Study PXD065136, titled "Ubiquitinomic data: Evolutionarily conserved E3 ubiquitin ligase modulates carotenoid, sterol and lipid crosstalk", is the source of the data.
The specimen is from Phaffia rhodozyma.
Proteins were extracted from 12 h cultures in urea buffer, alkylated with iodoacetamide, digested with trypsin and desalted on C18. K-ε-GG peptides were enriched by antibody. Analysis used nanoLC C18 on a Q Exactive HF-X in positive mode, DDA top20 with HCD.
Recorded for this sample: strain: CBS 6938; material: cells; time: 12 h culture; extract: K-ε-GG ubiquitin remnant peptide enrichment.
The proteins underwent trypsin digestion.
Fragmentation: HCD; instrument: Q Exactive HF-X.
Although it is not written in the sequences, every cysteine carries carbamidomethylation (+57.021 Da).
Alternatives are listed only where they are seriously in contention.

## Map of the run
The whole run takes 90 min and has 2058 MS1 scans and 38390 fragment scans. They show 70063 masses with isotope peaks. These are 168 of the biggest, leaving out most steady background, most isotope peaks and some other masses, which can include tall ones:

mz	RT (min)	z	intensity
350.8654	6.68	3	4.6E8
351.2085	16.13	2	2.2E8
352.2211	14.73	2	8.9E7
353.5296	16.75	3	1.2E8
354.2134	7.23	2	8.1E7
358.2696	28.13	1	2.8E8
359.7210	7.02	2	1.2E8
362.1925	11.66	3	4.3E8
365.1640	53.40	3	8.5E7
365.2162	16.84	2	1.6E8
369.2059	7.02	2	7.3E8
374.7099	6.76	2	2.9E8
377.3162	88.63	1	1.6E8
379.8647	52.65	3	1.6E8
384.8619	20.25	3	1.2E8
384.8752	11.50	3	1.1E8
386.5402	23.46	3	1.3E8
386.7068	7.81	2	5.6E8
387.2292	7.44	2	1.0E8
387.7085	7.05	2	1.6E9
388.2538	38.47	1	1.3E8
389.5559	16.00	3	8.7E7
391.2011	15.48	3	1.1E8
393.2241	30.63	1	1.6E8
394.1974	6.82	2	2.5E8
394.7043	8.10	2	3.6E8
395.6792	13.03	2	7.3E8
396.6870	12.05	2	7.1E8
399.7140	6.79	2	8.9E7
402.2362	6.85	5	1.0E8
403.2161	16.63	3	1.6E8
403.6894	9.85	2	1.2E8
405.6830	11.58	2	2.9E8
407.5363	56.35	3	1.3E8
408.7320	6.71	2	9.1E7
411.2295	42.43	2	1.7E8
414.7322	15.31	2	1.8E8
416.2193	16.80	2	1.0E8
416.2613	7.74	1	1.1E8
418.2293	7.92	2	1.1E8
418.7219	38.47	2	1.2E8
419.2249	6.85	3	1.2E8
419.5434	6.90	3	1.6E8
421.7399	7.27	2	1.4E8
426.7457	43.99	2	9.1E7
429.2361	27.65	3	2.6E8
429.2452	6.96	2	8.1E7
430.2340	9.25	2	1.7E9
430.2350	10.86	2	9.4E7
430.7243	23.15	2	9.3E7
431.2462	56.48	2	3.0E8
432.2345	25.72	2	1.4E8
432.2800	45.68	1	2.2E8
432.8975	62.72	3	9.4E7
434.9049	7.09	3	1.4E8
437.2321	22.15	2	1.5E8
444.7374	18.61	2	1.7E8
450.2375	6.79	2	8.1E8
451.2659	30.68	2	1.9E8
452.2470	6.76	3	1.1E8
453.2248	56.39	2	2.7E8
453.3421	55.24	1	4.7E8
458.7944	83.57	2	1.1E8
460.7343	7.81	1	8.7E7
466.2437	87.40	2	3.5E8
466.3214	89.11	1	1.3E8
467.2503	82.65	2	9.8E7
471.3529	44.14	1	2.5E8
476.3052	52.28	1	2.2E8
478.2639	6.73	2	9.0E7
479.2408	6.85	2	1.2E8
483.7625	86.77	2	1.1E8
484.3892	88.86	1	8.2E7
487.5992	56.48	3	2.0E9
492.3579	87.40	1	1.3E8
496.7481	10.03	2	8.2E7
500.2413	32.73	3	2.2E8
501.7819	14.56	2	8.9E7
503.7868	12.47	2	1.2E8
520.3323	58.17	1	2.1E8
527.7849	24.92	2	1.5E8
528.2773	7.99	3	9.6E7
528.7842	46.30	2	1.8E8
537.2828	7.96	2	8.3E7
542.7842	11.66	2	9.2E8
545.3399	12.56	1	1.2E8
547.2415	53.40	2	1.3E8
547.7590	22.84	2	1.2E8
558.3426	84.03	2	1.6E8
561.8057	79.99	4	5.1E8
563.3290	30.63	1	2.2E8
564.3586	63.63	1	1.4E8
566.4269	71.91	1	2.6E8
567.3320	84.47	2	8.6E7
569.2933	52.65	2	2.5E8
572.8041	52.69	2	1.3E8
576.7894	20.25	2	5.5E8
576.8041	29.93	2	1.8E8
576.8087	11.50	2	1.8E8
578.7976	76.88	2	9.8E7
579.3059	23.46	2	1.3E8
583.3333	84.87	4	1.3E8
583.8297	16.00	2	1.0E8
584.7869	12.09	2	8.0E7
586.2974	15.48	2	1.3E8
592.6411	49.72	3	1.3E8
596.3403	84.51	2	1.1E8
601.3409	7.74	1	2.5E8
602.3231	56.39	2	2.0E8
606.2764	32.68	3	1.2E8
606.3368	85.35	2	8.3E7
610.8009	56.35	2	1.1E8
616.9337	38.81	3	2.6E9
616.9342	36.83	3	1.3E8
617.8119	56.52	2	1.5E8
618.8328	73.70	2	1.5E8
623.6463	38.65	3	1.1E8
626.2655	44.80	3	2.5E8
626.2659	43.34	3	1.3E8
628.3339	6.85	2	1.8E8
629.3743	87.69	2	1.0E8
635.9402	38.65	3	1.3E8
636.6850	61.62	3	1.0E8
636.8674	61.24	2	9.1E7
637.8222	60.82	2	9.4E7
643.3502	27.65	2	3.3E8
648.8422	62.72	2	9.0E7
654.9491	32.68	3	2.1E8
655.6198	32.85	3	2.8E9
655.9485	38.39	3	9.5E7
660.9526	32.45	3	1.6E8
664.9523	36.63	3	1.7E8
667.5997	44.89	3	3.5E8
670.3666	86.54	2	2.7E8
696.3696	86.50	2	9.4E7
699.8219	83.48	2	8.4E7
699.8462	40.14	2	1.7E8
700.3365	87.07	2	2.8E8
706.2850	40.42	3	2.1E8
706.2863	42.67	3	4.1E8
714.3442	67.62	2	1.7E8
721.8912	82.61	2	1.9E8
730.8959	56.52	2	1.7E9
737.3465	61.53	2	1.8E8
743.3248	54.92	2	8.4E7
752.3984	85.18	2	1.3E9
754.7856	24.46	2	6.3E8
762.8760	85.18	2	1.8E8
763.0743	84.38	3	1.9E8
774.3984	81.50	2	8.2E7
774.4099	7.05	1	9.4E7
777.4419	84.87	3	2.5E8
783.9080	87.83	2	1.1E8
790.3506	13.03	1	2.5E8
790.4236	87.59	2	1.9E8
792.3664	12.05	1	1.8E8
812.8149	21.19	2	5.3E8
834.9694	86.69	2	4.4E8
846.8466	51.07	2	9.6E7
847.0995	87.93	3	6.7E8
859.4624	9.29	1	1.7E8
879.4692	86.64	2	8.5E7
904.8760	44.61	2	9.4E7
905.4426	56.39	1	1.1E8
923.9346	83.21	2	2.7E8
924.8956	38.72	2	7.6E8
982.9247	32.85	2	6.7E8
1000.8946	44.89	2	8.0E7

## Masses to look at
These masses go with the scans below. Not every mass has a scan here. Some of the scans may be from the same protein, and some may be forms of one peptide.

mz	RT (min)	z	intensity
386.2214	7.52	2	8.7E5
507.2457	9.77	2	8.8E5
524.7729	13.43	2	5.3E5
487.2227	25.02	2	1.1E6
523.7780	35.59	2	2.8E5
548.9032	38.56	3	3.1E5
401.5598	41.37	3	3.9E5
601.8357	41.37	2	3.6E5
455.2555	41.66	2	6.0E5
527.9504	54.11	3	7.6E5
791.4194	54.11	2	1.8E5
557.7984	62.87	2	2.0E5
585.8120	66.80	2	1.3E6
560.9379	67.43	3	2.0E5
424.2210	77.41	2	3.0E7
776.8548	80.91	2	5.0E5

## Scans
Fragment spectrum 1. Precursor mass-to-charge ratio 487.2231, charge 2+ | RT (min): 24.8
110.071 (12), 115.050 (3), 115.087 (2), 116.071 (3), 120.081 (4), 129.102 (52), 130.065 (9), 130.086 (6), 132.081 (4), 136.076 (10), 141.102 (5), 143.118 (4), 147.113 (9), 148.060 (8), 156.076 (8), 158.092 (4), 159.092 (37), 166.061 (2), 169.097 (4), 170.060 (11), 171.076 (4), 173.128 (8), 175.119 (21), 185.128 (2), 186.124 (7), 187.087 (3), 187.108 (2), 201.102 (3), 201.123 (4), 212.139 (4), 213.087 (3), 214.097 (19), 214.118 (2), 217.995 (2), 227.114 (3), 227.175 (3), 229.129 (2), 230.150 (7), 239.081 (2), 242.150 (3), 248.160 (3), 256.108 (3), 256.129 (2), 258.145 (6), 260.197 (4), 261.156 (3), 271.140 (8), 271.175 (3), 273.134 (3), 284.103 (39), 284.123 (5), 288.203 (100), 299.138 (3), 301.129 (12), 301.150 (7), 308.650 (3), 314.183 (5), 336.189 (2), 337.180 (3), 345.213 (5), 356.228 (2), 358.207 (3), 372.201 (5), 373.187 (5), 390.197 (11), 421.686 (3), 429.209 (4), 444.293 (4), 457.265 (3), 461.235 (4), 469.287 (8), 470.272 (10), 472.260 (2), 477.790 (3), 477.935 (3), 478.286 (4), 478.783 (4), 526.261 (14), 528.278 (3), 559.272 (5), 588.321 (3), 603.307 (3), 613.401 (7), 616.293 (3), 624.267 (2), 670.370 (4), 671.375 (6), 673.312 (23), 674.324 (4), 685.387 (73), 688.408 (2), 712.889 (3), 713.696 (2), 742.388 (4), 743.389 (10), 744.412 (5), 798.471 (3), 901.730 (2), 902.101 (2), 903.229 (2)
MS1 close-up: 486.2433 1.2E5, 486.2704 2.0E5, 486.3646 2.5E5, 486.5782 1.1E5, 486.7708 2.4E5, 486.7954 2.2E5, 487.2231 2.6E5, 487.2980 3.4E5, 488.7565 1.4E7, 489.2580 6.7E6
Proposed sequence: WNPDAK[+114.0429]E
Posterior probability: 98%
Source protein: Uncharacterized protein (A0A0F7SWZ2, Phaffia rhodozyma)
Interpreted peaks:
- y1+, 148.060
- immonium W, 159.092
- a2+, 273.134
- b2-NH3+, 284.103
- b2+, 301.129
- y2+, 390.197
- y3+, 461.235
- y5+, 673.312

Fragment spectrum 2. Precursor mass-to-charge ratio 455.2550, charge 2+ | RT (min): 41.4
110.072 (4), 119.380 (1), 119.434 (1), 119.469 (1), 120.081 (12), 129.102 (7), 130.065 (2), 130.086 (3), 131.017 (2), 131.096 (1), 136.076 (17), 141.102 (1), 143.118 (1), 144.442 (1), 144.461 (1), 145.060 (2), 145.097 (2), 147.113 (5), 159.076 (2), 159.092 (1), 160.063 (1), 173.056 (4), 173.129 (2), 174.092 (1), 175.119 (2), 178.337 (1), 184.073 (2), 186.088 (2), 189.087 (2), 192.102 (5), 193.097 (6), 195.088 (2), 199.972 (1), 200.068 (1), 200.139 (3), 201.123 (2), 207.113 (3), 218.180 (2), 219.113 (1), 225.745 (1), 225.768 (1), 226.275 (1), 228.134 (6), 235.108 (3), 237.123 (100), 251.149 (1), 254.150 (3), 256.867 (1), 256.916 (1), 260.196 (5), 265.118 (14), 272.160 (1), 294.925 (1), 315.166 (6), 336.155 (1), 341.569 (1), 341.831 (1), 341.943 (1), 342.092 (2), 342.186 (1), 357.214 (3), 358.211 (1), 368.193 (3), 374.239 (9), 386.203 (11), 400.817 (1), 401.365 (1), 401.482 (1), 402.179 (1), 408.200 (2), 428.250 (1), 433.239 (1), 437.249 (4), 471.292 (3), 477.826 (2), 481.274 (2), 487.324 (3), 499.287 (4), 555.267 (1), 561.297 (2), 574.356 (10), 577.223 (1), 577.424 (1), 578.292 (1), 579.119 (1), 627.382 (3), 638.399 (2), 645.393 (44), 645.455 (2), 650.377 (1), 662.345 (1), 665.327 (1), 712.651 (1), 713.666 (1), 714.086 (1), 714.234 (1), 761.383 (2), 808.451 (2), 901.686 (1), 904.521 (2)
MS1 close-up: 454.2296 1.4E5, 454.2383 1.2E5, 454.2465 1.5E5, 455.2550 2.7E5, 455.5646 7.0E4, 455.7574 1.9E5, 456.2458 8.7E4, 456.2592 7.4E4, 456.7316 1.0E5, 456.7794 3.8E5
Proposed sequence: TYASINIK
Posterior probability: 99%
Source protein: Uncharacterized protein (A0A0F7SNL7, Phaffia rhodozyma)
Interpreted peaks:
- y1-H2O+, 129.102
- y1-NH3+, 130.086
- immonium Y, 136.076
- y1+, 147.113
- int AS, 159.076
- int SI-CO, 173.129
- int IN-CO, 200.139
- int SI, 201.123
- int YA-CO, 207.113
- int IN, 228.134
- int YA, 235.108
- a2+, 237.123
- int ASI-H2O, 254.150
- y2+, 260.196
- b2+, 265.118
- int ASI, 272.160
- int SIN, 315.166
- b3+, 336.155
- y3-NH3+, 357.214
- y3+, 374.239
- int ASIN, 386.203
- int SINI, 428.250
- y4+, 487.324
- y5+, 574.356
- y6-H2O+, 627.382
- y6+, 645.393
- y7+, 808.451

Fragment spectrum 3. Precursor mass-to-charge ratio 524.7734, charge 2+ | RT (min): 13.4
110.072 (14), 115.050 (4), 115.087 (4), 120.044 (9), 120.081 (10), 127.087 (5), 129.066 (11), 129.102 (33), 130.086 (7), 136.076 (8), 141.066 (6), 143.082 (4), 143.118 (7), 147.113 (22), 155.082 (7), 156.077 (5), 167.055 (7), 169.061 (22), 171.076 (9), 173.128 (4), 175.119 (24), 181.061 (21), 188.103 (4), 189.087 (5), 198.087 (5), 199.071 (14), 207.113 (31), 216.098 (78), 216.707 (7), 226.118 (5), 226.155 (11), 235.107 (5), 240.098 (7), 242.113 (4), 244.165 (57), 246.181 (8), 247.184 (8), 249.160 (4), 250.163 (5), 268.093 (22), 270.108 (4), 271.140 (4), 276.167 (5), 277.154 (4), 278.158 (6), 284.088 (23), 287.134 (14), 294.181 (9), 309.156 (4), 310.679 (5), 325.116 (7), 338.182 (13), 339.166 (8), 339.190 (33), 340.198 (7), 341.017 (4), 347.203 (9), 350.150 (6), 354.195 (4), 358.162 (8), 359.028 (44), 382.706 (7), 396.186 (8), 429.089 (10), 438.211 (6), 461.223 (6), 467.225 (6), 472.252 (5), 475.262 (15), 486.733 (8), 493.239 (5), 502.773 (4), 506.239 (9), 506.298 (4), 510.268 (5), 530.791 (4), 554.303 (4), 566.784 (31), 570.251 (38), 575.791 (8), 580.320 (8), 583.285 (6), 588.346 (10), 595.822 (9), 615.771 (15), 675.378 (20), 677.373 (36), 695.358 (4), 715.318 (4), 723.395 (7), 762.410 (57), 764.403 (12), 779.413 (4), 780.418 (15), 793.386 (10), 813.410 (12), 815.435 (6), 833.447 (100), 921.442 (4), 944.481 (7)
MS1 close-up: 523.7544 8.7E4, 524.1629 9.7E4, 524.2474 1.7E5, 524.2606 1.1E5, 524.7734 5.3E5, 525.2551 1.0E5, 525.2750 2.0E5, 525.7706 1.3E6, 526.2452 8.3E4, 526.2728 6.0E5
Proposed sequence: SQASSIQATR
Posterior probability: 99%
Source protein: Actinin-like protein (A0A0F7SPI5, Phaffia rhodozyma)
Interpreted peaks:
- y1+, 175.119
- a2+, 188.103
- b2-H2O+, 198.087
- b2-NH3+, 199.071
- b2+, 216.098
- b3-NH3+, 270.108
- y2+, 276.167
- b3+, 287.134
- y3+, 347.203
- y9-H2O++, 472.252
- y4+, 475.262
- y5+, 588.346
- y6+, 675.378
- y7+, 762.410
- y8-H2O+, 815.435
- y8+, 833.447
- y9-NH3+, 944.481

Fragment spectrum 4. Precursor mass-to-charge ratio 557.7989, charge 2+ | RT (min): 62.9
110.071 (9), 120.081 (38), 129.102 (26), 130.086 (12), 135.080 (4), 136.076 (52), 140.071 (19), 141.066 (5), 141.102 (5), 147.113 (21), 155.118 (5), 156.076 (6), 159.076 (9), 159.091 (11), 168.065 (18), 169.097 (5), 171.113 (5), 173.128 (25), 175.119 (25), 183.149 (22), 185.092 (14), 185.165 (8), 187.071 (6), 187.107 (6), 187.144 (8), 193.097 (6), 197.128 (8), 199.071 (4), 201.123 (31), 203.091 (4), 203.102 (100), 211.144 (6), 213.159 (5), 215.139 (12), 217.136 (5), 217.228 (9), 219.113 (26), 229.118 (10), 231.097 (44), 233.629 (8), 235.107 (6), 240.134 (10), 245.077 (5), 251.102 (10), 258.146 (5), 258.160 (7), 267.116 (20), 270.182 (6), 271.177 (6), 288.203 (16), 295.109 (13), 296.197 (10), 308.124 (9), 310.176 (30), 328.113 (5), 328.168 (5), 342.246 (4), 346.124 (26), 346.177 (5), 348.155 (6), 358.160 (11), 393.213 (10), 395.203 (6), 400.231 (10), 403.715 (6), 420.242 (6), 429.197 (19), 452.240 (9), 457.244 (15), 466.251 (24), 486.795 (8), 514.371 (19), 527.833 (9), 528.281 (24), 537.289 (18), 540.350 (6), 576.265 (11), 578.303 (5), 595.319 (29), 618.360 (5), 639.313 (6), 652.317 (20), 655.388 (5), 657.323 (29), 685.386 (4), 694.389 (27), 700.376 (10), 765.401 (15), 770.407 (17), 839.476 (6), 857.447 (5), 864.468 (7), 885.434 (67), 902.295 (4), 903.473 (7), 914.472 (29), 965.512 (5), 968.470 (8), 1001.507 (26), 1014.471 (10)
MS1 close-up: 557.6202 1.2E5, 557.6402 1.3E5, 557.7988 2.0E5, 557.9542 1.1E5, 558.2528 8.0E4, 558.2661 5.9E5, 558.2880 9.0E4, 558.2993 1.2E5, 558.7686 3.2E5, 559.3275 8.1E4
Proposed sequence: LSGYVSLGYR
Posterior probability: 99%
Source protein: FOG: Zn-finger (A0A0F7SLE6, Phaffia rhodozyma)
Interpreted peaks:
- immonium Y, 136.076
- a2+, 173.128
- y1+, 175.119
- b2+, 201.123
- b3-H2O+, 240.134
- b3+, 258.146
- y3+, 395.203
- y5+, 595.319
- y6+, 694.389
- y7+, 857.447
- y8+, 914.472
- y9+, 1001.507
Probable second peptide in the scan: TEDIEAFYK [z=2] - y1+ 147.113, b2+ 231.097, y2+ 310.176, b3+ 346.124, y3+ 457.244, y4+ 528.281, y5+ 657.323, y6+ 770.407, y7+ 885.434, y8+ 1014.471

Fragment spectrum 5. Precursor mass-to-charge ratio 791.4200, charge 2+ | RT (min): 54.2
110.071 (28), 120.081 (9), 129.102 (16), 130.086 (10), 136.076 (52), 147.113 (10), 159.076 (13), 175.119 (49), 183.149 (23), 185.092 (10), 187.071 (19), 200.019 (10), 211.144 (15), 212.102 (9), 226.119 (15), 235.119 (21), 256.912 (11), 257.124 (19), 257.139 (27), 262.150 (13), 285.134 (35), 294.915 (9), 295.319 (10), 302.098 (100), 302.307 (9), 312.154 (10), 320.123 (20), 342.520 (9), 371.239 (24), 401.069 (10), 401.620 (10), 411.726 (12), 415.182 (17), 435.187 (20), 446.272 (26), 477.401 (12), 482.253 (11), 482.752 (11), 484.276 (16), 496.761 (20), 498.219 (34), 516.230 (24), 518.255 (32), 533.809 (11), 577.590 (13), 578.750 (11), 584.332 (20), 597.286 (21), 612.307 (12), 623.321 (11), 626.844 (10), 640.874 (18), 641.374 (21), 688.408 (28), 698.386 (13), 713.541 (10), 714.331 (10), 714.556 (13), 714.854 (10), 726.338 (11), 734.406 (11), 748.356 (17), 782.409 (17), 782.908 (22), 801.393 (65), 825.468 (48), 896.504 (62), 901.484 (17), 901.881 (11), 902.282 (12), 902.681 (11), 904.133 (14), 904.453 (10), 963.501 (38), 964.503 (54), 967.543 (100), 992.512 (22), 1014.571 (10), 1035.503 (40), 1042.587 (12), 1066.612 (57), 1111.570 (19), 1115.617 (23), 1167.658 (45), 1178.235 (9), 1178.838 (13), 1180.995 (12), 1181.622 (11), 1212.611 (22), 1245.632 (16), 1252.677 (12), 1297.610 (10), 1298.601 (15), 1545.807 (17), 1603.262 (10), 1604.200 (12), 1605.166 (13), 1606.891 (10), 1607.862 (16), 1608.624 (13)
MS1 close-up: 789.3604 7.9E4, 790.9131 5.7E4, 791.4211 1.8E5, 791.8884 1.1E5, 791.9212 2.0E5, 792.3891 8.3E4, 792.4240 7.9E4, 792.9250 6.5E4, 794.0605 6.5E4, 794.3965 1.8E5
Proposed sequence: DADLTVAAHK[+114.0429]ALSR
Posterior probability: 99%
Source protein: Tfiid and saga subunit (A0A0F7SI55, Phaffia rhodozyma)
Interpreted peaks:
- immonium H, 110.071
- a2+, 159.076
- y1+, 175.119
- b2+, 187.071
- y2+, 262.150
- b3+, 302.098
- b4+, 415.182
- y4+, 446.272
- y8++, 484.276
- b5-H2O+, 498.219
- b5+, 516.230
- y9++, 533.809
- y10++, 584.332
- b6-H2O+, 597.286
- y11++, 640.874
- y11++ isotope, 641.374
- y5+, 688.408
- y12++, 698.386
- prec-H2O++, 782.409
- prec-NH3++, 782.908
- y6+, 825.468
- y7+, 896.504
- y8+, 967.543
- y9+, 1066.612
- y10+, 1167.658

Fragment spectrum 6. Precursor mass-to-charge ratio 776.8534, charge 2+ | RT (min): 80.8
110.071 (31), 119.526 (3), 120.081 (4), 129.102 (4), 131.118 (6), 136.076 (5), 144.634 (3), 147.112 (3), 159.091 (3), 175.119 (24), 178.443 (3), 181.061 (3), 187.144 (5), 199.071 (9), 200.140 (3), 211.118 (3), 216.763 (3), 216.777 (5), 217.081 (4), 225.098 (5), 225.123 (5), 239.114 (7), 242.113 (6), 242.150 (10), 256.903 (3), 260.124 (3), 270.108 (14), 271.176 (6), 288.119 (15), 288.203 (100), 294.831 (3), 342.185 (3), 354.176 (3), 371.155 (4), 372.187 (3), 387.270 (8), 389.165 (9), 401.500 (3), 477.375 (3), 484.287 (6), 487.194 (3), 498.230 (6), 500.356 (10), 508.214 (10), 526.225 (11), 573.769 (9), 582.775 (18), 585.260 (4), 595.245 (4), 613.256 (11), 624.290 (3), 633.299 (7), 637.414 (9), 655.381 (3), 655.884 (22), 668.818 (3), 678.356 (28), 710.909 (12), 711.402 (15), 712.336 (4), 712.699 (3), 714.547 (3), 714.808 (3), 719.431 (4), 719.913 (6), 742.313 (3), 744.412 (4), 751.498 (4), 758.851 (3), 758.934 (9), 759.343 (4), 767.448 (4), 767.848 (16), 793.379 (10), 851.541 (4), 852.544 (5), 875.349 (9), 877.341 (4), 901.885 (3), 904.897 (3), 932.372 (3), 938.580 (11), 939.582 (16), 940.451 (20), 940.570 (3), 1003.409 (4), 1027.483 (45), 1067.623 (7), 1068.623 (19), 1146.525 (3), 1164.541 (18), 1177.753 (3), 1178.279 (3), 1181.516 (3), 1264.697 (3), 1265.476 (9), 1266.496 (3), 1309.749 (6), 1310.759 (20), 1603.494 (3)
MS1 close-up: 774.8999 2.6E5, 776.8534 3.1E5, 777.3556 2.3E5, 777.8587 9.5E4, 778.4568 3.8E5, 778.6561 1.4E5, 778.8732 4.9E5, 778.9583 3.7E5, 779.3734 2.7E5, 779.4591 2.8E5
Proposed sequence: [+42.0106]-SSATHSFDGAFDLR
Posterior probability: 99%
Source protein: Uncharacterized protein (A0A0F7SWZ2, Phaffia rhodozyma)
Interpreted peaks:
- immonium H, 110.071
- immonium F, 120.081
- y1+, 175.119
- b2-H2O+, 199.071
- int TH-CO, 211.118
- b2+, 217.081
- int HS, 225.098
- int TH, 239.114
- a3+, 260.124
- b3-H2O+, 270.108
- y2-NH3+, 271.176
- b3+, 288.119
- y2+, 288.203
- b4-H2O+, 371.155
- b4+, 389.165
- int HSFD, 487.194
- a5+, 498.230
- b5-H2O+, 508.214
- b5+, 526.225
- y10-H2O++, 573.769
- y10++, 582.775
- a6+, 585.260
- b6-H2O+, 595.245
- b6+, 613.256
- y11-H2O++, 624.290
- y11++, 633.299
- y12++, 668.818
- y6+, 678.356
- y13++, 712.336
- b7-H2O+, 742.313
- prec-H2O++, 767.848
- y7+, 793.379
- b8+, 875.349
- b9+, 932.372
- y8+, 940.451
- b10+, 1003.409
- y9+, 1027.483
- y10-H2O+, 1146.525
- y10+, 1164.541

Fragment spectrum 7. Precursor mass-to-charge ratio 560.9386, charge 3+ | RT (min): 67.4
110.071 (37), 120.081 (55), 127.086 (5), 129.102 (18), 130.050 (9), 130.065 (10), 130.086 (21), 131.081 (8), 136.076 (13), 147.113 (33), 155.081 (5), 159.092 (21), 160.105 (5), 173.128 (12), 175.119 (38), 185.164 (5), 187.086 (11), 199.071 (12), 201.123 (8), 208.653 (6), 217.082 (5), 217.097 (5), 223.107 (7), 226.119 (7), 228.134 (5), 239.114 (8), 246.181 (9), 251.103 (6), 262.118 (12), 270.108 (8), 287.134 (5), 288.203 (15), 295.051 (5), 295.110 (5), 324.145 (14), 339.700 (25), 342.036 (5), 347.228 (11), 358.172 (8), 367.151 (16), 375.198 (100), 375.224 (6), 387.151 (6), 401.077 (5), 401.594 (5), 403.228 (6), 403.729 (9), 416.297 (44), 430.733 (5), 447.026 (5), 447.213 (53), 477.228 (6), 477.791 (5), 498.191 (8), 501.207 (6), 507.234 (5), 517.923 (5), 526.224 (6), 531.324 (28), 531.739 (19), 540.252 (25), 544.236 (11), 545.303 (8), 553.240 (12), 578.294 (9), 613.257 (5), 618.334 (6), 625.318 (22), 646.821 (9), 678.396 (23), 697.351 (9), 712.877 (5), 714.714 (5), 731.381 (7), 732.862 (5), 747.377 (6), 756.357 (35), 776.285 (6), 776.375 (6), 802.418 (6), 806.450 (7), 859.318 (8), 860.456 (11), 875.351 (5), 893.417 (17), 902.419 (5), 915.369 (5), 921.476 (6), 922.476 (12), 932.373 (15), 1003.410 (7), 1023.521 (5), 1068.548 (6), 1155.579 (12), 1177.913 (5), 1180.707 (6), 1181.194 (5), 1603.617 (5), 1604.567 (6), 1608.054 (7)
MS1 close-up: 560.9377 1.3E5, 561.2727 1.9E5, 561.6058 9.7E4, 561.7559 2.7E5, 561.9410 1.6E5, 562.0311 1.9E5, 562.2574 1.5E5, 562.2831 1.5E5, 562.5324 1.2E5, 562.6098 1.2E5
Compared with scan 6, the neutral mass is about 128.10 Da heavier. Shared peaks include that scan's b2+, b5+, b6+, b8+, b9+ and b10+. Moved by the same mass: scan 6's y2+ to 416.297 (y3+ here), y6+ to 806.450 (y7+ here), y7+ to 921.476 (y8+ here), y8+ to 1068.548 (y9+ here), y9+ to 1155.579 (y10+ here).
Proposed sequence: [+42.0106]-SSATHSFDGAFDLRK
Posterior probability: 99%
Source protein: Uncharacterized protein (A0A0F7SWZ2, Phaffia rhodozyma)
Interpreted peaks:
- immonium H, 110.071
- immonium F, 120.081
- y1-H2O+, 129.102
- b1+, 130.050
- y1-NH3+, 130.086
- y1+, 147.113
- b2-H2O+, 199.071
- y3++, 208.653
- b2+, 217.082
- b3-H2O+, 270.108
- y5++, 339.700
- y7++, 403.729
- y3+, 416.297
- y14+++, 517.923
- b5+, 526.224
- y4+, 531.324
- y10++, 578.294
- b6+, 613.257
- y11++, 646.821
- y5+, 678.396
- y12++, 697.351
- y13++, 732.862
- y14++, 776.375
- y7+, 806.450
- b8+, 875.351
- y8+, 921.476
- b9+, 932.373
- b10+, 1003.410
- y9+, 1068.548
- y10+, 1155.579

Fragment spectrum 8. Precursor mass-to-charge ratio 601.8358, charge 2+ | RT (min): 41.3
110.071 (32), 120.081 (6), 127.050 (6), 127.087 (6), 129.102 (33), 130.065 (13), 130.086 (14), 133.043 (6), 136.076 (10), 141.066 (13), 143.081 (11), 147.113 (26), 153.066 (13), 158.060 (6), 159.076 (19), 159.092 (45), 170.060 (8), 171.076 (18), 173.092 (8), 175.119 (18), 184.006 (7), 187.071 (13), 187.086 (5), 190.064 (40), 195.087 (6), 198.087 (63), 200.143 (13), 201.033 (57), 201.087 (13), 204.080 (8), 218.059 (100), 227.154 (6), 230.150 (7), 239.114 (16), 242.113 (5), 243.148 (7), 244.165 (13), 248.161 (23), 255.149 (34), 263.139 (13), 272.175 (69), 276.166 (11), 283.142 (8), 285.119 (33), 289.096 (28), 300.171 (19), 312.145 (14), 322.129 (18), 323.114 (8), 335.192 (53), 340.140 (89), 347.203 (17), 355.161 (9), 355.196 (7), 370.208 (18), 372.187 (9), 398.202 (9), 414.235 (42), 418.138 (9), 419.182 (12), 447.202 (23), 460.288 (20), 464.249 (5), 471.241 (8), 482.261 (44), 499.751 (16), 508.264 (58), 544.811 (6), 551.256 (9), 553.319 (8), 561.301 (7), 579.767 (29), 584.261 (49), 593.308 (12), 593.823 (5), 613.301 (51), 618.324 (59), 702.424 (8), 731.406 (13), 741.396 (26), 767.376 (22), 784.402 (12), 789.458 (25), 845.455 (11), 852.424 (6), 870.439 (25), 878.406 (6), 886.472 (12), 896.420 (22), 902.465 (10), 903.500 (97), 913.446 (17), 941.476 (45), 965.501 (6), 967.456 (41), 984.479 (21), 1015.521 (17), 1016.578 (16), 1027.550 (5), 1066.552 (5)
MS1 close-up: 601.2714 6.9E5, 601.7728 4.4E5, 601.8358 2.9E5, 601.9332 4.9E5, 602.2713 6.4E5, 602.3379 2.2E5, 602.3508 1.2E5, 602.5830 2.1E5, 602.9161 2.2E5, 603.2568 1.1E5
Proposed sequence: WLNSK[+114.0429]LATR
Posterior probability: 99%
Source protein: Actinin-like protein (A0A0F7SPI5, Phaffia rhodozyma)
Interpreted peaks:
- immonium W, 159.092
- y1+, 175.119
- a2+, 272.175
- y2+, 276.166
- b2+, 300.171
- y3+, 347.203
- y4+, 460.288
- y5+, 702.424
- y6+, 789.458
- y7-NH3+, 886.472
- y7+, 903.500
- y8+, 1016.578

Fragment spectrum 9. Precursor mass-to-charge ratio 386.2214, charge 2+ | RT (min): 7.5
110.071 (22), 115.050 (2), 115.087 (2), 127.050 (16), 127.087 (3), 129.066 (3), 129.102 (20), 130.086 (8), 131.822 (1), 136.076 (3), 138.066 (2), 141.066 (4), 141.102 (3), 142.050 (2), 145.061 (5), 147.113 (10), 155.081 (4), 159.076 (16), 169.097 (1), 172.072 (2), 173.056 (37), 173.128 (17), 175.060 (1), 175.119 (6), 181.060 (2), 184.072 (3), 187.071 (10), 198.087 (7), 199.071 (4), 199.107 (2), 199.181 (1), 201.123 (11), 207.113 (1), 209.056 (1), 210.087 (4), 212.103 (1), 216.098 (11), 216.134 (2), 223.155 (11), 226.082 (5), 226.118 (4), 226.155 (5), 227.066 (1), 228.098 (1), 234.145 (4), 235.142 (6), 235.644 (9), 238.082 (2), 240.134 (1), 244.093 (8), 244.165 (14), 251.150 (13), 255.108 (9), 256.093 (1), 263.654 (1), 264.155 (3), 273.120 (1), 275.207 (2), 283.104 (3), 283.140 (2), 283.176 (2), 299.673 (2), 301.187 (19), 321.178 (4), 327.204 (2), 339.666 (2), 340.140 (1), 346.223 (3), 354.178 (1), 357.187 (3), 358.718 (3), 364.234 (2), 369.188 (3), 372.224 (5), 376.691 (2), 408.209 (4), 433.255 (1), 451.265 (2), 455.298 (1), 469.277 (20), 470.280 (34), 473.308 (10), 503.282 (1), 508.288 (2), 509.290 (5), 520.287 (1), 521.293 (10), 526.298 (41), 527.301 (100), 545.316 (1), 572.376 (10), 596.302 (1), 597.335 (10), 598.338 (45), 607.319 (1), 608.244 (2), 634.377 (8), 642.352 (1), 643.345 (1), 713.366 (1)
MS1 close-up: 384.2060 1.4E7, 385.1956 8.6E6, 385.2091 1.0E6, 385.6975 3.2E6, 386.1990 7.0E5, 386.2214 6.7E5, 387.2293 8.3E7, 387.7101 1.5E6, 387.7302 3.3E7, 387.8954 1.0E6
Proposed sequence: HLLSSSK
Posterior probability: 90%
Source protein: Tfiid and saga subunit (A0A0F7SI55, Phaffia rhodozyma)
Interpreted peaks:
- immonium H, 110.071
- y1-H2O+, 129.102
- y1-NH3+, 130.086
- y1+, 147.113
- y2-H2O+, 216.134
- a2+, 223.155
- y2+, 234.145
- b2+, 251.150
- y3+, 321.178
- b3-H2O+, 346.223
- b3+, 364.234
- y4+, 408.209
- b4-H2O+, 433.255
- b4+, 451.265
- y5-H2O+, 503.282
- b5-H2O+, 520.287
- y5+, 521.293
- b6-H2O+, 607.319
- y6+, 634.377

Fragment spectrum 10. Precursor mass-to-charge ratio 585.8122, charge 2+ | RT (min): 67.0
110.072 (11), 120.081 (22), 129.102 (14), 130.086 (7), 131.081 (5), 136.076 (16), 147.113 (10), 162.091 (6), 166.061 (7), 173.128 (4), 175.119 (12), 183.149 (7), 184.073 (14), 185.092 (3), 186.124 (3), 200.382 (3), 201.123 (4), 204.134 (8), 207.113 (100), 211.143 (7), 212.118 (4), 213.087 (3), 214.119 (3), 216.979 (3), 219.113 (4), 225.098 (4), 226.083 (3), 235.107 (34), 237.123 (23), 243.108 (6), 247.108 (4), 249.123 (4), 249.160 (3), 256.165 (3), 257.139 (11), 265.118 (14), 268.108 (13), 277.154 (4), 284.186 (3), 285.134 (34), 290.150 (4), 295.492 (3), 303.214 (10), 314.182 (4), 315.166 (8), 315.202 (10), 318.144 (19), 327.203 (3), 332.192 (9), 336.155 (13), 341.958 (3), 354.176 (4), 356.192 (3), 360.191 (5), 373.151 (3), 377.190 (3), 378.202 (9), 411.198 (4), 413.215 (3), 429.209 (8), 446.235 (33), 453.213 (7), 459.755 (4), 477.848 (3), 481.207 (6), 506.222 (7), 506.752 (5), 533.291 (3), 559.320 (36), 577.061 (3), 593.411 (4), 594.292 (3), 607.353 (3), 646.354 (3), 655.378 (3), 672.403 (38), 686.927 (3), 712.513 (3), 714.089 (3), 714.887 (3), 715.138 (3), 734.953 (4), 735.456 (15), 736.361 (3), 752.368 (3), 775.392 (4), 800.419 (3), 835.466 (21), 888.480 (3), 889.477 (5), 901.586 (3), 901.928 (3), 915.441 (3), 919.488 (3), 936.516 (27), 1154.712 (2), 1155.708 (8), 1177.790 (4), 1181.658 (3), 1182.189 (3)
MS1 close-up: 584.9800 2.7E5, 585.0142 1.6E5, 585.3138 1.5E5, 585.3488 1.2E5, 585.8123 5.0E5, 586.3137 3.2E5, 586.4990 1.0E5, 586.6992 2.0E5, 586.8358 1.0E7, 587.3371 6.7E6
Proposed sequence: SFTYLINQGK
Posterior probability: 99%
Source protein: Voltage-gated potassium channel beta-2 subunit (A0A0F7SL13, Phaffia rhodozyma)
Interpreted peaks:
- immonium F, 120.081
- y1-H2O+, 129.102
- y1-NH3+, 130.086
- immonium Y, 136.076
- y1+, 147.113
- y2-H2O+, 186.124
- y2+, 204.134
- a2+, 207.113
- b2+, 235.107
- int TY-CO, 237.123
- int NQ, 243.108
- int TY-H2O, 247.108
- int FT, 249.123
- int YL-CO, 249.160
- int TY, 265.118
- int YL, 277.154
- y3-H2O+, 314.182
- y3-NH3+, 315.166
- b3-H2O+, 318.144
- y3+, 332.192
- b3+, 336.155
- int INQ, 356.192
- int TYL-H2O, 360.191
- int TYL, 378.202
- int INQG, 413.215
- y4-NH3+, 429.209
- y4+, 446.235
- y8-H2O++, 459.755
- b4-H2O+, 481.207
- y9-H2O++, 533.291
- y5+, 559.320
- b5-H2O+, 594.292
- y6-NH3+, 655.378
- y6+, 672.403
- y7+, 835.466
- y8-NH3+, 919.488
- y8+, 936.516

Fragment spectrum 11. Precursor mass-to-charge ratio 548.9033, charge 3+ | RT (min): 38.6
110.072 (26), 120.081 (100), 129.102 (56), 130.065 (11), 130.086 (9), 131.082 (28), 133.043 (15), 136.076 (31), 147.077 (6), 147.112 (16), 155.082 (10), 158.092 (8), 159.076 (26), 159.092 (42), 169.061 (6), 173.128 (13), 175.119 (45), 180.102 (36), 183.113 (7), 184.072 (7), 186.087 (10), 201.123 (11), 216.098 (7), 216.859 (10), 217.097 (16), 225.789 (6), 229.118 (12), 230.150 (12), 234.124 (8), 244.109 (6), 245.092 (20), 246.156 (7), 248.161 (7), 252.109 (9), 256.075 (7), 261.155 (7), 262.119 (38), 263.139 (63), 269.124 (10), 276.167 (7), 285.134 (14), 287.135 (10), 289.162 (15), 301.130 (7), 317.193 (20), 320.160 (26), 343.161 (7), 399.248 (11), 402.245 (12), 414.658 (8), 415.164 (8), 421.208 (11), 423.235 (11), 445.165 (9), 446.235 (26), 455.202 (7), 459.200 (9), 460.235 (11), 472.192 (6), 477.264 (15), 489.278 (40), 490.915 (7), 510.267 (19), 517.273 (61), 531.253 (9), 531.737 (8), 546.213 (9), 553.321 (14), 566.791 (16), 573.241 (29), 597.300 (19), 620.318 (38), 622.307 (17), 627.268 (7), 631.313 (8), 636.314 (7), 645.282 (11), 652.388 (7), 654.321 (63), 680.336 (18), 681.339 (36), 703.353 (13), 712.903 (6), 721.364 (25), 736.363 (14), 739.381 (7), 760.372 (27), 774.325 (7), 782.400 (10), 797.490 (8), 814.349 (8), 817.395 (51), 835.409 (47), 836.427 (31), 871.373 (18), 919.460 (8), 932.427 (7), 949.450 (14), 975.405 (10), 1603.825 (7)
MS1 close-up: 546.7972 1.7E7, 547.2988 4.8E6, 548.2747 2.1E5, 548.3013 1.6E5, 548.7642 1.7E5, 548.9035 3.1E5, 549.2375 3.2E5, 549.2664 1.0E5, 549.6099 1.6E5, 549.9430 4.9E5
Proposed sequence: FHCTVEGCGSSFTR
Posterior probability: 99%
Source protein: FOG: Zn-finger (A0A0F7SLE6, Phaffia rhodozyma)
Interpreted peaks:
- immonium H, 110.072
- immonium F, 120.081
- immonium C(cam), 133.043
- y1-NH3+, 158.092
- y1+, 175.119
- y2+, 276.167
- b2+, 285.134
- y3+, 423.235
- b3+, 445.165
- y4+, 510.267
- b4+, 546.213
- y5+, 597.300
- b5-H2O+, 627.268
- y6-H2O+, 636.314
- b5+, 645.282
- y6+, 654.321
- b6+, 774.325
- y7+, 814.349
- y8+, 871.373
Probable second peptide in the scan: FNNTMSLNR [z=2] - b2+ 262.119, y2+ 289.162, y3+ 402.245, y4+ 489.278, y5+ 620.318, y6+ 721.364, y7+ 835.409, y8+ 949.450

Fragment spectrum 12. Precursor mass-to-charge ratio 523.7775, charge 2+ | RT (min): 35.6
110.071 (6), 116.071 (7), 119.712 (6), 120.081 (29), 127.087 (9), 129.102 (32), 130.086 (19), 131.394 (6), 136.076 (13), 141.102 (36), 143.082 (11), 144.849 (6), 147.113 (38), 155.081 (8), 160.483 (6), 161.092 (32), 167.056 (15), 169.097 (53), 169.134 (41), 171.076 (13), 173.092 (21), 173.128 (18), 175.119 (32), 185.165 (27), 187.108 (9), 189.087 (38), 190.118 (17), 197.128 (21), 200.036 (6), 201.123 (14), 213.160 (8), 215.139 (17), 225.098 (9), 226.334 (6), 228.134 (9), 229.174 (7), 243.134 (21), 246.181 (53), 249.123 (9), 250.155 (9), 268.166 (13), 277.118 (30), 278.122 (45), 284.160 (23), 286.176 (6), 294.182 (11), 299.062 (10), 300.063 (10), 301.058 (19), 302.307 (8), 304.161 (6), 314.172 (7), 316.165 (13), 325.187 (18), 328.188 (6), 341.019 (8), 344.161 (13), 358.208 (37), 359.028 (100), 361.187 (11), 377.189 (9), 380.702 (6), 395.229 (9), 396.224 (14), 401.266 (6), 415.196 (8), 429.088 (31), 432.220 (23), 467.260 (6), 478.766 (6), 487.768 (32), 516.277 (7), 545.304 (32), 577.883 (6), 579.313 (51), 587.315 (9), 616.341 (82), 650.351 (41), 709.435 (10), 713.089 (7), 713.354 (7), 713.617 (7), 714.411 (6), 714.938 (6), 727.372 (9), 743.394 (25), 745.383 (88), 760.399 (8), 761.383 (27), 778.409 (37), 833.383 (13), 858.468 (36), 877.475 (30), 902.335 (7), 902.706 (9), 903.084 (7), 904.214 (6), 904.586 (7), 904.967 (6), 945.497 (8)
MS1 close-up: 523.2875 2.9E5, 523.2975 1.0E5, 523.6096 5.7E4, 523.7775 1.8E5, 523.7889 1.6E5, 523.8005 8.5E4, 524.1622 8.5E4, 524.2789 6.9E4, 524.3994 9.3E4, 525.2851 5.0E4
Proposed sequence: TSLEAIQER
Posterior probability: 99%
Source protein: Actinin-like protein (A0A0F7SPI5, Phaffia rhodozyma)
Interpreted peaks:
- a2+, 161.092
- b2-H2O+, 171.076
- y1+, 175.119
- b2+, 189.087
- b3-H2O+, 284.160
- y2+, 304.161
- int LEA, 314.172
- y3-NH3+, 415.196
- y3+, 432.220
- y4+, 545.304
- y5+, 616.341
- y6-H2O+, 727.372
- b7+, 743.394
- y6+, 745.383
- y7+, 858.468
- y8+, 945.497

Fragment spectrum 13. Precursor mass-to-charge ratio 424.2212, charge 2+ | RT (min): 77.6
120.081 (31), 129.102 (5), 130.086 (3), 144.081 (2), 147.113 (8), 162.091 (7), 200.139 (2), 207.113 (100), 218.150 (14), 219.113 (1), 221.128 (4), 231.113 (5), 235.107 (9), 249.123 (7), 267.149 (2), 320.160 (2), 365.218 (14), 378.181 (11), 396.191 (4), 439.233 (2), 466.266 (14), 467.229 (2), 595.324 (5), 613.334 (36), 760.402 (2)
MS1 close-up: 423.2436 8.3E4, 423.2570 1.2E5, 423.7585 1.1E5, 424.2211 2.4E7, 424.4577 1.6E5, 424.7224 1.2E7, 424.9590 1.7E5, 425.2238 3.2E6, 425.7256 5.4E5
Proposed sequence: SFFTFAK
Posterior probability: 99%
Source protein: Uncharacterized protein (A0A0F7SWZ2, Phaffia rhodozyma)
Interpreted peaks:
- immonium F, 120.081
- y1-H2O+, 129.102
- y1-NH3+, 130.086
- y1+, 147.113
- y2-H2O+, 200.139
- a2+, 207.113
- y2+, 218.150
- int FA, 219.113
- int FT-CO, 221.128
- int FT-H2O, 231.113
- b2+, 235.107
- int FT, 249.123
- int TFA, 320.160
- y3+, 365.218
- int FFT-H2O, 378.181
- int FFT, 396.191
- y4+, 466.266
- int FTFA, 467.229
- y5-H2O+, 595.324
- y5+, 613.334
- y6+, 760.402

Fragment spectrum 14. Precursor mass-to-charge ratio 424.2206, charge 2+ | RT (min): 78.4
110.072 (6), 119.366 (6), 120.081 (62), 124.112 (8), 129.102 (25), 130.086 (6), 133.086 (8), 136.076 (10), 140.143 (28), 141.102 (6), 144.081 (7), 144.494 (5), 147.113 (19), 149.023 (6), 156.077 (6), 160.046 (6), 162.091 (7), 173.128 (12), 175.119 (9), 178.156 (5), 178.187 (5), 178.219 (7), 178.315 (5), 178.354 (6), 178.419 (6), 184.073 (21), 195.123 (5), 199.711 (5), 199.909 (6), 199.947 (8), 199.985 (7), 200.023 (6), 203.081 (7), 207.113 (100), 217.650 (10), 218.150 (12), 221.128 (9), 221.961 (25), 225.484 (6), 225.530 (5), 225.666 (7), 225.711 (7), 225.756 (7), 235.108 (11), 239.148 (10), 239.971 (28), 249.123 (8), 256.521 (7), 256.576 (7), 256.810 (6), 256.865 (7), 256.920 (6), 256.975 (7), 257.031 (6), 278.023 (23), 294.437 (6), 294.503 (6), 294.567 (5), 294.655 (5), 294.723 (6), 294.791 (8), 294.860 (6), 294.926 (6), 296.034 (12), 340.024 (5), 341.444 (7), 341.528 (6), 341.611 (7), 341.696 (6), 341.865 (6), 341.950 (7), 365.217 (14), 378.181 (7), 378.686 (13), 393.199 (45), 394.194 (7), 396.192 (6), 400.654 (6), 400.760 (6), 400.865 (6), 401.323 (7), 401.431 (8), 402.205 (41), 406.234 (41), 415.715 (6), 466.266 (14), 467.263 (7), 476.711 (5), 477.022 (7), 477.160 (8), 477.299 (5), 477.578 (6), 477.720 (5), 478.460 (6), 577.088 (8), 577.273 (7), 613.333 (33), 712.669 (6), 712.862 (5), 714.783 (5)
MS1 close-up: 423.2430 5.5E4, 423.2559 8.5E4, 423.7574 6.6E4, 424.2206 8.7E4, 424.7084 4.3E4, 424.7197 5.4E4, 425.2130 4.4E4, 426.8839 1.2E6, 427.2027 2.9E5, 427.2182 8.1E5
Same precursor as scan 13. Shared peaks include scan 13's b2+, y1+, y2+, y3+, y4+ and y5+.
Proposed sequence: SFFTFAK
Posterior probability: 99%
Source protein: Uncharacterized protein (A0A0F7SWZ2, Phaffia rhodozyma)
Interpreted peaks:
- immonium F, 120.081
- y1-H2O+, 129.102
- y1-NH3+, 130.086
- y1+, 147.113
- a2+, 207.113
- y2+, 218.150
- b2+, 235.108
- y3+, 365.217
- int FFT-H2O, 378.181
- int FFT, 396.192
- y4+, 466.266
- y5+, 613.333

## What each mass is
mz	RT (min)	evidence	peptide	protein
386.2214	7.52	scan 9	HLLSSSK	Tfiid and saga subunit (A0A0F7SI55)
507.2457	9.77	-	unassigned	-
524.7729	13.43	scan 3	SQASSIQATR	Actinin-like protein (A0A0F7SPI5)
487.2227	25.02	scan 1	WNPDAK[+114.0429]E	Uncharacterized protein (A0A0F7SWZ2)
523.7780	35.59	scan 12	TSLEAIQER	Actinin-like protein (A0A0F7SPI5)
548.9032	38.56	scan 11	FHCTVEGCGSSFTR	FOG: Zn-finger (A0A0F7SLE6)
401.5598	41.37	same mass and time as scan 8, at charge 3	WLNSK[+114.0429]LATR	Actinin-like protein (A0A0F7SPI5)
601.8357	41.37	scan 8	WLNSK[+114.0429]LATR	Actinin-like protein (A0A0F7SPI5)
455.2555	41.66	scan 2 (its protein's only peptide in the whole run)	TYASINIK	Uncharacterized protein (A0A0F7SNL7) (rests on one peptide)
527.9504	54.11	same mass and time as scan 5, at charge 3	DADLTVAAHK[+114.0429]ALSR	Tfiid and saga subunit (A0A0F7SI55)
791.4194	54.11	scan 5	DADLTVAAHK[+114.0429]ALSR	Tfiid and saga subunit (A0A0F7SI55)
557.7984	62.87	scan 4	LSGYVSLGYR	FOG: Zn-finger (A0A0F7SLE6)
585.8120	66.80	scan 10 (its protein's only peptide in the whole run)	SFTYLINQGK	Voltage-gated potassium channel beta-2 subunit (A0A0F7SL13) (rests on one peptide)
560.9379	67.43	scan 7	[+42.0106]-SSATHSFDGAFDLRK	Uncharacterized protein (A0A0F7SWZ2)
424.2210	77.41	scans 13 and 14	SFFTFAK	Uncharacterized protein (A0A0F7SWZ2)
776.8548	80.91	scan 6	[+42.0106]-SSATHSFDGAFDLR	Uncharacterized protein (A0A0F7SWZ2)

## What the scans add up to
- Scans 1, 6, 7, 13 and 14: 4 peptides of Uncharacterized protein (A0A0F7SWZ2, Phaffia rhodozyma). These scans cover residues 2-16 and 64-77 of its 77 residues.
- Scans 3, 8 and 12: 3 peptides of Actinin-like protein (A0A0F7SPI5, Phaffia rhodozyma). These scans cover residues 6-14, 19-27 and 414-423 of its 639 residues.
- Scans 4 and 11: 2 peptides of FOG: Zn-finger (A0A0F7SLE6, Phaffia rhodozyma). These scans cover residues 71-80 and 325-338 of its 807 residues.
- Scans 5 and 9: 2 peptides of Tfiid and saga subunit (A0A0F7SI55, Phaffia rhodozyma). These scans cover residues 743-749 and 1422-1435 of its 1539 residues.